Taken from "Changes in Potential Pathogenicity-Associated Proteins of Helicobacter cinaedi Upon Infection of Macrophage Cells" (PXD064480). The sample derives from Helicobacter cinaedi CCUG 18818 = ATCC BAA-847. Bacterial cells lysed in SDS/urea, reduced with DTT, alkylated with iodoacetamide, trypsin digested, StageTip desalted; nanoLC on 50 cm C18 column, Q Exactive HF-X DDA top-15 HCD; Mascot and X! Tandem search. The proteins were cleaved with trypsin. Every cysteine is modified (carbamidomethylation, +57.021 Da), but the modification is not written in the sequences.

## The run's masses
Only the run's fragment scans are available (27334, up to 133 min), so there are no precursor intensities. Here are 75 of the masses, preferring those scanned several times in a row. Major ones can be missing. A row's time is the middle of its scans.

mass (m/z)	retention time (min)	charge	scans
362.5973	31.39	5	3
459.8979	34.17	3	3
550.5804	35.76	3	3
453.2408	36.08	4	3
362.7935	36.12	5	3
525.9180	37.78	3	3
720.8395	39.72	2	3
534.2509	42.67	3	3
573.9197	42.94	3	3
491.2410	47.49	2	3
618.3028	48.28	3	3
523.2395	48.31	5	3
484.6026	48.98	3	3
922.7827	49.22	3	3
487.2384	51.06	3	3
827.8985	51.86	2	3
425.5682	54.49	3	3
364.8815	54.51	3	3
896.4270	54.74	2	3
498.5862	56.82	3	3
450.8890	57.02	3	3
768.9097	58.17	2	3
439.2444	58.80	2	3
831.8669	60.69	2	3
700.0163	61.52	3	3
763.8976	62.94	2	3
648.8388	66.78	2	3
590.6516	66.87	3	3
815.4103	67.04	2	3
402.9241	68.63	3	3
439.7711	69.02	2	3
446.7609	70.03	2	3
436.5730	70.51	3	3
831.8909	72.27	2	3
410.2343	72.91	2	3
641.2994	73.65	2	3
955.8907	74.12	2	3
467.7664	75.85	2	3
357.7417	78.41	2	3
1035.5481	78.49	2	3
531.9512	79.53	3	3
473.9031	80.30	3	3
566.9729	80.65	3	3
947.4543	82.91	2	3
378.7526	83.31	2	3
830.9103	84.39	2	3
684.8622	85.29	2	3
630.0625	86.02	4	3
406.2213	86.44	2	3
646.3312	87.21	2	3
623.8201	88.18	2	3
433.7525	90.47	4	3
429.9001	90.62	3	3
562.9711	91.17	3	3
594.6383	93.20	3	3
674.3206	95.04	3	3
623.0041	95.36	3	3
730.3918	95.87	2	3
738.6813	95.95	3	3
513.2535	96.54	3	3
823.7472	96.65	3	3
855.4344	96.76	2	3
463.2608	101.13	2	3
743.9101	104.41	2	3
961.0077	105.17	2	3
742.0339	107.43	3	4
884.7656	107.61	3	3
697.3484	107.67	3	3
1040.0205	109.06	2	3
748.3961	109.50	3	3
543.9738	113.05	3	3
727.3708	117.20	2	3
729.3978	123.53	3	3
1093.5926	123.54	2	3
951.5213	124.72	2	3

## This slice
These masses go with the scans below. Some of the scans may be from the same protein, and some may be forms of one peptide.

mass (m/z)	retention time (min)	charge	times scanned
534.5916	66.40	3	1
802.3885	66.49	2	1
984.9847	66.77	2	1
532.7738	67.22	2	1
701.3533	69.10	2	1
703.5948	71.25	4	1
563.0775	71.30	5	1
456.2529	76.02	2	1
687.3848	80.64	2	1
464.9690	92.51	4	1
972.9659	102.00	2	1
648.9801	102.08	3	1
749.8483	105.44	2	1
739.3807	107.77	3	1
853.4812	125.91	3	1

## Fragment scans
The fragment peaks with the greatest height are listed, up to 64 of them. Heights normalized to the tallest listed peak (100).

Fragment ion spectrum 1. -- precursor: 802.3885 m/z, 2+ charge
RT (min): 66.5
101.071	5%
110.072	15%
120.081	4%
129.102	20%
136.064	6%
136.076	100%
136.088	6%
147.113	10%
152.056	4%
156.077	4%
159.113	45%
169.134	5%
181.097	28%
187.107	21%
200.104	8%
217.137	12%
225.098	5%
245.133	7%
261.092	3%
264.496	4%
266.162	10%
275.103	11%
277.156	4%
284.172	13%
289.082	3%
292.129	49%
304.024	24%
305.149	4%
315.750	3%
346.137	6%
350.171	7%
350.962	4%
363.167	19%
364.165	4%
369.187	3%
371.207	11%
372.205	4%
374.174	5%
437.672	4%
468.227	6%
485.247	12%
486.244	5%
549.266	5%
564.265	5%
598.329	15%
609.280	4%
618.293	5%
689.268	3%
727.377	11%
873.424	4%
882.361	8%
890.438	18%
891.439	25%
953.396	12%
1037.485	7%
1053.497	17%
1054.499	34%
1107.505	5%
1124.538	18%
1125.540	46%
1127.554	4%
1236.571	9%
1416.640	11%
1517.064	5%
Matches:
#1 SVYQAYYELNSHK via the M+2 peak 99%
Labelled peaks:
  147.113 y1
  284.172 y2
  371.207 y3
  485.247 y4
  598.329 y5
  727.377 y6
  890.438 y7
  1053.497 y8
  1124.538 y9
  187.107 b2
  350.171 b3
  549.266 b5
  129.102 y1-H2O
  266.162 y2-H2O
  468.227 y4-NH3
  873.424 y7-NH3
  1107.505 y9-NH3
  618.293 y10-NH3^2
  159.113 a2
  200.104 int. QA
  225.098 int. SH
  292.129 int. YQ
  363.167 int. YQA
  101.071 Imm-Q
  110.072 Imm-H
  136.076 Imm-Y
  891.439 y7 M+1
  1054.499 y8 M+1
  1125.540 y9 M+1

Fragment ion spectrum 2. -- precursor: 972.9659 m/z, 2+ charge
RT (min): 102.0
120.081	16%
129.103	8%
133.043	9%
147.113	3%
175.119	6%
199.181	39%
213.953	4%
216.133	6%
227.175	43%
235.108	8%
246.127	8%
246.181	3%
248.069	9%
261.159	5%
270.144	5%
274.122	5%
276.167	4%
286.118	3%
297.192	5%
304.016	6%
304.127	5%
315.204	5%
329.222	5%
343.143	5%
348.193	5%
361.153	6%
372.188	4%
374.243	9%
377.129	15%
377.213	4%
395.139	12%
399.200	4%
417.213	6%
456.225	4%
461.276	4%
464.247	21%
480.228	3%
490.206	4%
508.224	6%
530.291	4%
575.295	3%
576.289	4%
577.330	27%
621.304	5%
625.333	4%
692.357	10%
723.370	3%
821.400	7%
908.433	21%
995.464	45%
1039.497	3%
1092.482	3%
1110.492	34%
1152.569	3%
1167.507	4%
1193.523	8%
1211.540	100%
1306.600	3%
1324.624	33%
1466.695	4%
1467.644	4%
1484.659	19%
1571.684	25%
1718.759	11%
Matches:
#1 ILFSCITDSSEDISTTR 99%
Labelled peaks:
  175.119 y1
  276.167 y2
  377.213 y3
  464.247 y4
  577.330 y5
  692.357 y6
  821.400 y7
  908.433 y8
  995.464 y9
  1110.492 y10
  1211.540 y11
  1324.624 y12
  1484.659 y13
  1571.684 y14
  1718.759 y15
  227.175 b2
  374.243 b3
  461.276 b4
  621.304 b5
  1092.482 y10-H2O
  1193.523 y11-H2O
  199.181 a2
  235.108 int. FS
  246.127 int. CI-CO
  248.069 int. SC
  261.159 int. LF
  274.122 int. CI
  343.143 int. SCI-H2O
  348.193 int. LFS
  361.153 int. SCI
  377.129 int. FSC-H2O
  395.139 int. FSC
  508.224 int. LFSC
  120.081 Imm-F
  133.043 Imm-C(cam)

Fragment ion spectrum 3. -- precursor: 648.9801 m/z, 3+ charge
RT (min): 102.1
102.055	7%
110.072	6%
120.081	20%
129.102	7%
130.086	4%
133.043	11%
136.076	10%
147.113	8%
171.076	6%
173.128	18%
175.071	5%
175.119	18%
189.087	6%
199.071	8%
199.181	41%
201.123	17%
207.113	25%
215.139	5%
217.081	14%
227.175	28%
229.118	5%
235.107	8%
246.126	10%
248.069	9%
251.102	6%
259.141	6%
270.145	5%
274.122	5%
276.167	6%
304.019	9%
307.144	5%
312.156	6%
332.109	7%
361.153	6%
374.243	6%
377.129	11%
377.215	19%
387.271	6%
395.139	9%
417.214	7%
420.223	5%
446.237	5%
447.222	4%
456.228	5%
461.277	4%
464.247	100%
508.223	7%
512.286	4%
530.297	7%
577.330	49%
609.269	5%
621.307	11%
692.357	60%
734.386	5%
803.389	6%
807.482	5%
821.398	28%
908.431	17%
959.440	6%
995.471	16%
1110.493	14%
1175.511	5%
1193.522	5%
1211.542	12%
Same neutral mass as scan 2, at another charge and at about the same time. Shared peaks include that scan's y4, y5, y6, y7, y8, y9, y10 and y11.
Matches:
#1 ILFSCITDSSEDISTTR 99%
Labelled peaks:
  175.119 y1
  276.167 y2
  377.215 y3
  464.247 y4
  577.330 y5
  692.357 y6
  821.398 y7
  908.431 y8
  995.471 y9
  1110.493 y10
  1211.542 y11
  227.175 b2
  374.243 b3
  461.277 b4
  621.307 b5
  734.386 b6
  259.141 y2-NH3
  446.237 y4-H2O
  447.222 y4-NH3
  803.389 y7-H2O
  1193.522 y11-H2O
  199.181 a2
  171.076 int. ST-H2O
  173.128 int. IS-CO
  175.071 int. SS
  189.087 int. ST
  199.071 int. TD-H2O
  201.123 int. IS
  207.113 int. FS-CO
  215.139 int. IT
  217.081 int. TD
  229.118 int. DI
  235.107 int. FS
  246.126 int. CI-CO
  248.069 int. SC
  274.122 int. CI
  332.109 int. SED
  361.153 int. SCI
  377.129 int. FSC-H2O
  395.139 int. FSC
  508.223 int. LFSC
  102.055 Imm-E
  120.081 Imm-F
  133.043 Imm-C(cam)

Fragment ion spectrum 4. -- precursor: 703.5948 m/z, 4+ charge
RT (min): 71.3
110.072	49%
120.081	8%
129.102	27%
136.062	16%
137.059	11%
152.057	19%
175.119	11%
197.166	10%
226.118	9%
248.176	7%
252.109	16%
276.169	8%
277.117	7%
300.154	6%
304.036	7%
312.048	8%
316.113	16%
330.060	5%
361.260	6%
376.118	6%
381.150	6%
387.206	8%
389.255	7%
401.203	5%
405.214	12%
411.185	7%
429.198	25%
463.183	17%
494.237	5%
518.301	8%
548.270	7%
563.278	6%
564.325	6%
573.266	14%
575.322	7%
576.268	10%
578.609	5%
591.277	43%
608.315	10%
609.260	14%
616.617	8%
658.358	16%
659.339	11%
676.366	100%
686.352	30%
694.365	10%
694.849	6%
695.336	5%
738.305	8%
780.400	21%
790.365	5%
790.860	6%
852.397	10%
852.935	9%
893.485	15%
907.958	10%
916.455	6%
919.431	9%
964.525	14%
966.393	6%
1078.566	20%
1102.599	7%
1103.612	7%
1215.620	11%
Matches:
#1 HNELDENKQFNNIHNALSENFKR 99%
Labelled peaks:
  175.119 y1
  564.325 y4
  780.400 y6
  893.485 y7
  964.525 y8
  1078.566 y9
  1215.620 y10
  608.315 y10^2
  916.455 y15^2
  252.109 b2
  381.150 b3
  494.237 b4
  609.260 b5
  738.305 b6
  578.609 b14^3
  616.617 b15^3
  907.958 y15-NH3^2
  790.365 b13-NH3^2
  401.203 int. ALSE
  110.072 Imm-H
  120.081 Imm-F

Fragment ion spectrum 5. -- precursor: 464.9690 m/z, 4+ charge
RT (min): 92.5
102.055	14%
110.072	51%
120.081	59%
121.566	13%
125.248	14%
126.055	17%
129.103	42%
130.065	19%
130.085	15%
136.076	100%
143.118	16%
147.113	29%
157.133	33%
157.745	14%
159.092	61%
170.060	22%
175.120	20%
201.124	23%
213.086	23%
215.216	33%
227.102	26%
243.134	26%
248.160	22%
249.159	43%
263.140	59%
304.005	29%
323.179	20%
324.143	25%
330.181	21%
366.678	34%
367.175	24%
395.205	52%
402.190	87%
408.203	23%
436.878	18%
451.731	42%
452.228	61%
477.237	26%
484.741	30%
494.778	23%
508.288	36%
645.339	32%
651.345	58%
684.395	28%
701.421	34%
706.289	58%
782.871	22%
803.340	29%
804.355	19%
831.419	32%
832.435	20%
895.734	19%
Matches:
#1 QSWEEDIHWHLYGR via the M+1 peak 90%
Labelled peaks:
  175.120 y1
  395.205 y3
  508.288 y4
  645.339 y5
  323.179 y5^2
  831.419 y6
  484.741 y7^2
  804.355 b12-NH3^2
  102.055 Imm-E
  110.072 Imm-H
  136.076 Imm-Y
  159.092 Imm-W

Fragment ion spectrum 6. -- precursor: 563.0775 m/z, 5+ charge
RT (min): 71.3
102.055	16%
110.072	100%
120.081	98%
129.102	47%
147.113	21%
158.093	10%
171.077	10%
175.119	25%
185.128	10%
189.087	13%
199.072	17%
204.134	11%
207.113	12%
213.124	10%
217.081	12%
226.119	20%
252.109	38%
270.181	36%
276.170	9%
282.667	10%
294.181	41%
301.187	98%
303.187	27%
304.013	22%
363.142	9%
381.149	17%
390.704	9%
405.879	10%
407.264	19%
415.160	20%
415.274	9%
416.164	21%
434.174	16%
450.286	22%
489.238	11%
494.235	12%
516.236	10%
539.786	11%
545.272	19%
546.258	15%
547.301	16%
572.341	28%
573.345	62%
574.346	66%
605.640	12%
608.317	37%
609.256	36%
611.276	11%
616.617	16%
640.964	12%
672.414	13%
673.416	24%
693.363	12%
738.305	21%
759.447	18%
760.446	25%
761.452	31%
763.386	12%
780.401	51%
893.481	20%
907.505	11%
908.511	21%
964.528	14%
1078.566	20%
The same neutral mass as scan 4, in a different charge state and at about the same time. Recurring here: scan 4's b6, b15^3, y1, y6, y7, y8, y9 and y10^2.
Matches:
#1 HNELDENKQFNNIHNALSENFKR 99%
Labelled peaks:
  175.119 y1
  450.286 y3
  282.667 y4^2
  693.363 y5
  780.401 y6
  390.704 y6^2
  893.481 y7
  964.528 y8
  1078.566 y9
  539.786 y9^2
  608.317 y10^2
  405.879 y10^3
  252.109 b2
  381.149 b3
  494.235 b4
  609.256 b5
  738.305 b6
  616.617 b15^3
  158.093 y1-NH3
  547.301 y4-NH3
  363.142 b3-H2O
  185.128 int. AL
  189.087 int. SE-CO
  199.072 int. SE-H2O
  217.081 int. SE
  276.170 int. FK
  102.055 Imm-E
  110.072 Imm-H
  120.081 Imm-F

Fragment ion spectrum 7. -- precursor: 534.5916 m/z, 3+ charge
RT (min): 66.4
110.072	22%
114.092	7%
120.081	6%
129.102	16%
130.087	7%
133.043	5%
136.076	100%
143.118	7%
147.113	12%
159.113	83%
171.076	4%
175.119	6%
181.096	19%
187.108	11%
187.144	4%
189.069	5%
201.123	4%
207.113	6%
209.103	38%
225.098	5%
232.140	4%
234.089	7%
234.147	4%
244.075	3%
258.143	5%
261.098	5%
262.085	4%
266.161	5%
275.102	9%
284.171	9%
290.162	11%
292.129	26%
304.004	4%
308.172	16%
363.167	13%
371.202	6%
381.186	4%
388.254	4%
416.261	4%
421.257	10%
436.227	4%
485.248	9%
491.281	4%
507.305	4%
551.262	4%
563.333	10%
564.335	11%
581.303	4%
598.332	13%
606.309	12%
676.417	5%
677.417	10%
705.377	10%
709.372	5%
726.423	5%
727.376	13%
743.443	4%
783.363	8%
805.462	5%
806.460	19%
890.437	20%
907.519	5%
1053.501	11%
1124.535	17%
Matches:
#1 SVYQAYYELNSHK 99%
Labelled peaks:
  147.113 y1
  284.171 y2
  371.202 y3
  485.248 y4
  598.332 y5
  727.376 y6
  890.437 y7
  1053.501 y8
  1124.535 y9
  187.108 b2
  129.102 y1-H2O
  130.087 y1-NH3
  266.161 y2-H2O
  581.303 y5-NH3
  159.113 a2
  225.098 int. SH
  292.129 int. YQ
  363.167 int. YQA
  110.072 Imm-H
  136.076 Imm-Y
Likely also present: CTEIFLQR (2+), giving y1 175.119, b2 262.085, y3 416.261, y4 563.333, y5 676.417, y6 805.462

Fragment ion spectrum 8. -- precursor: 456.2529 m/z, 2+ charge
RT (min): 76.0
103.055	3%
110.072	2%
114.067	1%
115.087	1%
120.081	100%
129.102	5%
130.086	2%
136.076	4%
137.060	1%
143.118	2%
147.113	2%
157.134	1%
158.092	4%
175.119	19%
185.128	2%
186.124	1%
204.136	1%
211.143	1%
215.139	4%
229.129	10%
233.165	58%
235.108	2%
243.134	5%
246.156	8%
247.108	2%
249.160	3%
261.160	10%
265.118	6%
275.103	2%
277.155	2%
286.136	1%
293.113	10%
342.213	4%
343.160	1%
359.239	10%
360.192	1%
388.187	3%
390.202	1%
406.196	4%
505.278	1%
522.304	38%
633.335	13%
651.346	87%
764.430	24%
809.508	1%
Matches:
#1 FLEYIAR 99%
Labelled peaks:
  175.119 y1
  246.156 y2
  359.239 y3
  522.304 y4
  651.346 y5
  764.430 y6
  261.160 b2
  390.202 b3
  158.092 y1-NH3
  229.129 y2-NH3
  342.213 y3-NH3
  505.278 y4-NH3
  633.335 y5-H2O
  233.165 a2
  157.134 int. IA-CO
  185.128 int. IA
  215.139 int. LE-CO
  243.134 int. LE
  249.160 int. YI-CO
  265.118 int. EY-CO
  275.103 int. EY-H2O
  277.155 int. YI
  293.113 int. EY
  388.187 int. LEY-H2O
  406.196 int. LEY
  120.081 Imm-F
  136.076 Imm-Y

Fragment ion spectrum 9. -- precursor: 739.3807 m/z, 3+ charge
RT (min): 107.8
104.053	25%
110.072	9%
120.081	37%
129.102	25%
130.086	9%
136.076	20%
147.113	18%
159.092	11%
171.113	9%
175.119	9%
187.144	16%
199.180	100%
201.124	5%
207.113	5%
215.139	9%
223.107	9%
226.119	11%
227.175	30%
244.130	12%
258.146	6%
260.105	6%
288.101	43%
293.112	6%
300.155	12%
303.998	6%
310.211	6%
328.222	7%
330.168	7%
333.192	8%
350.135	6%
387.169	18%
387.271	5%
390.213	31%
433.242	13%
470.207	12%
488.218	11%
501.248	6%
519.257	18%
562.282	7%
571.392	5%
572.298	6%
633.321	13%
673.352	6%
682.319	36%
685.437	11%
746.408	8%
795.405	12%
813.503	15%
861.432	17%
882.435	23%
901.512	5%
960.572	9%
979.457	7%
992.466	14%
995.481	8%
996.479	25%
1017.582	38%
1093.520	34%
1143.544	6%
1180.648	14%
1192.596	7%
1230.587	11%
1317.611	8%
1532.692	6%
Matches:
#1 LITLDKNTSSFNSLYEGWK 99%
Labelled peaks:
  147.113 y1
  333.192 y2
  390.213 y3
  519.257 y4
  682.319 y5
  795.405 y6
  882.435 y7
  996.479 y8
  1143.544 y9
  1230.587 y10
  1317.611 y11
  1532.692 y13
  995.481 y17^2
  227.175 b2
  328.222 b3
  129.102 y1-H2O
  130.086 y1-NH3
  501.248 y4-H2O
  979.457 y8-NH3
  310.211 b3-H2O
  199.180 a2
  187.144 int. IT-CO
  201.124 int. SL
  215.139 int. IT
  244.130 int. DK
  293.112 int. YE
  330.168 int. TLD
  350.135 int. YEG
  120.081 Imm-F
  136.076 Imm-Y
  159.092 Imm-W

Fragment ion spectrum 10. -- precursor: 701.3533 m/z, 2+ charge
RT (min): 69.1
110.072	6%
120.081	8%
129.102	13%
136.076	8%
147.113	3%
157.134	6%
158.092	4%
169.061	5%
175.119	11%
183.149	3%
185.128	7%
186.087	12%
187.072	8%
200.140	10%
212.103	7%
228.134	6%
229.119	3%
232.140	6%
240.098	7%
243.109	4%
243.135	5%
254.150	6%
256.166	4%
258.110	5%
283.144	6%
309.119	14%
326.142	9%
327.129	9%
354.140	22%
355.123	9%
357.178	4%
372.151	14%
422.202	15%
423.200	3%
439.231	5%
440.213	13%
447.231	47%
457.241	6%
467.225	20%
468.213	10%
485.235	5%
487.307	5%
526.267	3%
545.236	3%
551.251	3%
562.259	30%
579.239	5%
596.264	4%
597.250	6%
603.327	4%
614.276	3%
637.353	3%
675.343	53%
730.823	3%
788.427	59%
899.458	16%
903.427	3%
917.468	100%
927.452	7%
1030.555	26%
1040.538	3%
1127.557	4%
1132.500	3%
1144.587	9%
Matches:
#1 EGANIEIIDSQGR 99%
Labelled peaks:
  175.119 y1
  232.140 y2
  447.231 y4
  562.259 y5
  675.343 y6
  788.427 y7
  917.468 y8
  1030.555 y9
  1144.587 y10
  187.072 b2
  258.110 b3
  372.151 b4
  485.235 b5
  614.276 b6
  158.092 y1-NH3
  545.236 y5-NH3
  899.458 y8-H2O
  1127.557 y10-NH3
  169.061 b2-H2O
  240.098 b3-H2O
  354.140 b4-H2O
  355.123 b4-NH3
  467.225 b5-H2O
  468.213 b5-NH3
  596.264 b6-H2O
  597.250 b6-NH3
  457.241 a5
  186.087 int. AN
  200.140 int. NI-CO
  228.134 int. NI
  229.119 int. ID
  243.109 int. GAN
  243.135 int. IE
  357.178 int. NIE

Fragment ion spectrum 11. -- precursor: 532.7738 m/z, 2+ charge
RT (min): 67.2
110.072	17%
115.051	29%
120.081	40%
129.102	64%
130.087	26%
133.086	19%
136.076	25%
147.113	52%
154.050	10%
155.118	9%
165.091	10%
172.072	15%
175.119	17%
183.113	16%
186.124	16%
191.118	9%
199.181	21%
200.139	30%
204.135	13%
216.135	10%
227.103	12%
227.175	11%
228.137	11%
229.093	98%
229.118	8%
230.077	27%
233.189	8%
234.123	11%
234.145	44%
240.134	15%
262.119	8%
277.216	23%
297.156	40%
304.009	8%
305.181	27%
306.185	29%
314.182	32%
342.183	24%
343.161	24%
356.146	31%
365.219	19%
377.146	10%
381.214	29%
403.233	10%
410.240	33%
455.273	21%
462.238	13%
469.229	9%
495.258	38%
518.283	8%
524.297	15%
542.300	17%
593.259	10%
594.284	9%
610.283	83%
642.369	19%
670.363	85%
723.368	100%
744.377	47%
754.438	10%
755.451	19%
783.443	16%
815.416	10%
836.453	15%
Matches:
#1 GGNIIDNFSK 99%
Labelled peaks:
  147.113 y1
  234.145 y2
  381.214 y3
  495.258 y4
  610.283 y5
  723.368 y6
  836.453 y7
  115.051 b2
  229.093 b3
  129.102 y1-H2O
  130.087 y1-NH3
  216.135 y2-H2O
  593.259 y5-NH3
  343.161 int. IDN
  377.146 int. DNF
  120.081 Imm-F

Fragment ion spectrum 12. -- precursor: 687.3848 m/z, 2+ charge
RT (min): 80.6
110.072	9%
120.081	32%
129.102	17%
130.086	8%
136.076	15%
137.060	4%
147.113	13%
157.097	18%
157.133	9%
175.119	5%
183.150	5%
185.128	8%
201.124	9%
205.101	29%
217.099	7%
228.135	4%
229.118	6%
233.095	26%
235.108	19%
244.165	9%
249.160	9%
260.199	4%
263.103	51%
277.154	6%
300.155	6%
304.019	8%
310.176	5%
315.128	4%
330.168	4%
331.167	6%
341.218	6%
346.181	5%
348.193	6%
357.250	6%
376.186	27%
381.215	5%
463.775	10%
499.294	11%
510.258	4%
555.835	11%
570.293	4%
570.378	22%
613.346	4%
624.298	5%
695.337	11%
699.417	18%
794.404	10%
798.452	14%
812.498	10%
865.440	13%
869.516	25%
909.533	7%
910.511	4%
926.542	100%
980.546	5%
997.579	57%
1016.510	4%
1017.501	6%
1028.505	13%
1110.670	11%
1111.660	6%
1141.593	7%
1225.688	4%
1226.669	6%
Matches:
#1 FDLAGGLEGRPIK via the M+1 peak 99%
Labelled peaks:
  147.113 y1
  260.199 y2
  357.250 y3
  570.378 y5
  699.417 y6
  812.498 y7
  869.516 y8
  926.542 y9
  463.775 y9^2
  997.579 y10
  499.294 y10^2
  1110.670 y11
  555.835 y11^2
  1225.688 y12
  613.346 y12^2
  263.103 b2
  376.186 b3
  1016.510 b10
  1226.669 b12
  129.102 y1-H2O
  130.086 y1-NH3
  980.546 y10-NH3
  235.108 a2
  348.193 a3
  157.133 int. LA-CO
  185.128 int. LA
  201.124 int. DL-CO
  228.135 int. GGL
  229.118 int. DL
  300.155 int. DLA
  120.081 Imm-F

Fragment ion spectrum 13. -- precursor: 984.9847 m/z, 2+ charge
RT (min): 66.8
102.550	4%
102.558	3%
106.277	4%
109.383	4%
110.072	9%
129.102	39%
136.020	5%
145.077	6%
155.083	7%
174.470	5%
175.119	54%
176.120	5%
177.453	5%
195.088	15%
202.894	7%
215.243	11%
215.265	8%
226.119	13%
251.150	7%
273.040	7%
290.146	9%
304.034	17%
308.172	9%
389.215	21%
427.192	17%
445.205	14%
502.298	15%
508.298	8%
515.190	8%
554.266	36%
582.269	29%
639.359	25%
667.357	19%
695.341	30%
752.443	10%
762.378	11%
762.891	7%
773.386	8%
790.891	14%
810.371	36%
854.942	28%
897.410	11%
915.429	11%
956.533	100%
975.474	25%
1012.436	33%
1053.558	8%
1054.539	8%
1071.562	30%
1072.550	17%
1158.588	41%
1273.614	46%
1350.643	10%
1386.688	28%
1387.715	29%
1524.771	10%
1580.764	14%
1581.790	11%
Matches: no reliable match

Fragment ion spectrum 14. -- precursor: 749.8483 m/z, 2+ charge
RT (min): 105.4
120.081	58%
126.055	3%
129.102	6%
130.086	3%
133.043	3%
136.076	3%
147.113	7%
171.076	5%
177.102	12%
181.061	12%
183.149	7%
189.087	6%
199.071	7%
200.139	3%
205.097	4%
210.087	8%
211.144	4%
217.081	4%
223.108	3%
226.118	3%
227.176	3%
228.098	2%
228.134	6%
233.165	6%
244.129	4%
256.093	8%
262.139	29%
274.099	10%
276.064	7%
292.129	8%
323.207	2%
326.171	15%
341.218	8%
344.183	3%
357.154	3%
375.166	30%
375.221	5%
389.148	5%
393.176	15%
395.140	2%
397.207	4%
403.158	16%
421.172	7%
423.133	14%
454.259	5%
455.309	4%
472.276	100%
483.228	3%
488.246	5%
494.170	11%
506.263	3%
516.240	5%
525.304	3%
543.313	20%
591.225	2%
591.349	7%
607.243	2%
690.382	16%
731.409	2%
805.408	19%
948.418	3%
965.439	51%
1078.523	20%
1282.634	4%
Matches:
#1 ESGFICDFAPIDK 99%
Labelled peaks:
  147.113 y1
  262.139 y2
  375.221 y3
  472.276 y4
  543.313 y5
  690.382 y6
  805.408 y7
  965.439 y8
  483.228 y8^2
  1078.523 y9
  217.081 b2
  421.172 b4
  129.102 y1-H2O
  130.086 y1-NH3
  244.129 y2-H2O
  525.304 y5-H2O
  948.418 y8-NH3
  199.071 b2-H2O
  256.093 b3-H2O
  403.158 b4-H2O
  516.240 b5-H2O
  189.087 a2
  393.176 a4
  177.102 int. GF-CO
  183.149 int. PI-CO
  205.097 int. GF
  211.144 int. PI
  276.064 int. CD
  292.129 int. SGF
  326.171 int. PID
  389.148 int. ICD
  397.207 int. APID
  423.133 int. CDF
  494.170 int. CDFA
  120.081 Imm-F
  133.043 Imm-C(cam)

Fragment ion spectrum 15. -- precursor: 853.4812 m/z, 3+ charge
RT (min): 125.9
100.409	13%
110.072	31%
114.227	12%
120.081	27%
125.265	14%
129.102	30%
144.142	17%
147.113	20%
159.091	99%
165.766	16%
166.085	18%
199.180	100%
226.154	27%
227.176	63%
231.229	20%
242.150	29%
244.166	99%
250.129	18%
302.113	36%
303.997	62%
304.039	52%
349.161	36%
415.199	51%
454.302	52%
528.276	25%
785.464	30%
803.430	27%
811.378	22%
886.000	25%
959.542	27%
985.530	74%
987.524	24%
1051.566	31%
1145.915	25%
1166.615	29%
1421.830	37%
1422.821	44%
Matches:
#1 ILWDLFPNHPLLLPASFEPLPK via the M+1 peak 65%
#2 ILWDLFPN[+0.9840]HPLLLPASFEPLPK 25%
Either deamidation, or the instrument picked a heavier isotope.
Labelled peaks for the first candidate:
  147.113 y1
  244.166 y2
  454.302 y4
  985.530 y9
  1421.830 y13
  227.176 b2
  528.276 b4
  129.102 y1-H2O
  226.154 y2-H2O
  199.180 a2
  302.113 int. WD
  349.161 int. PNH
  415.199 int. LWD
  110.072 Imm-H
  120.081 Imm-F
  159.091 Imm-W

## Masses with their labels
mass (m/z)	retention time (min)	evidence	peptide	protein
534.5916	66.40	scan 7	SVYQAYYELNSHK	ygiC
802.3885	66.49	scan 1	SVYQAYYELNSHK via the M+2 peak	ygiC
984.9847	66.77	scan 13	no label	-
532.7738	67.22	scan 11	GGNIIDNFSK	ygiC
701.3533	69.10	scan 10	EGANIEIIDSQGR	ygiC
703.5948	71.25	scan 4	HNELDENKQFNNIHNALSENFKR	ygiC
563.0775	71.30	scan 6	HNELDENKQFNNIHNALSENFKR	ygiC
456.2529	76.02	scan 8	FLEYIAR	ygiC
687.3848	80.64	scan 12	FDLAGGLEGRPIK via the M+1 peak	ygiC
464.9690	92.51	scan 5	QSWEEDIHWHLYGR via the M+1 peak	ygiC
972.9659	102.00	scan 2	ILFSCITDSSEDISTTR	ygiC
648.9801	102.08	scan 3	ILFSCITDSSEDISTTR	ygiC
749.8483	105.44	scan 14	ESGFICDFAPIDK	ygiC
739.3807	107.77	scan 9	LITLDKNTSSFNSLYEGWK	ygiC
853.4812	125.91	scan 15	ILWDLFPNHPLLLPASFEPLPK via the M+1 peak (uncertain)	ygiC

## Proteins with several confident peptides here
- Scans 1, 2, 3, 4, 5, 6, 7, 8, 9, 10, 11, 12, 14 and 15: 11 peptides of Glutathionespermidine synthetase (ygiC, A0AAI8MIC8). These scans cover residues 85-111, 136-214, 281-302, 314-326, 340-352 and 374-383 of its 390 residues.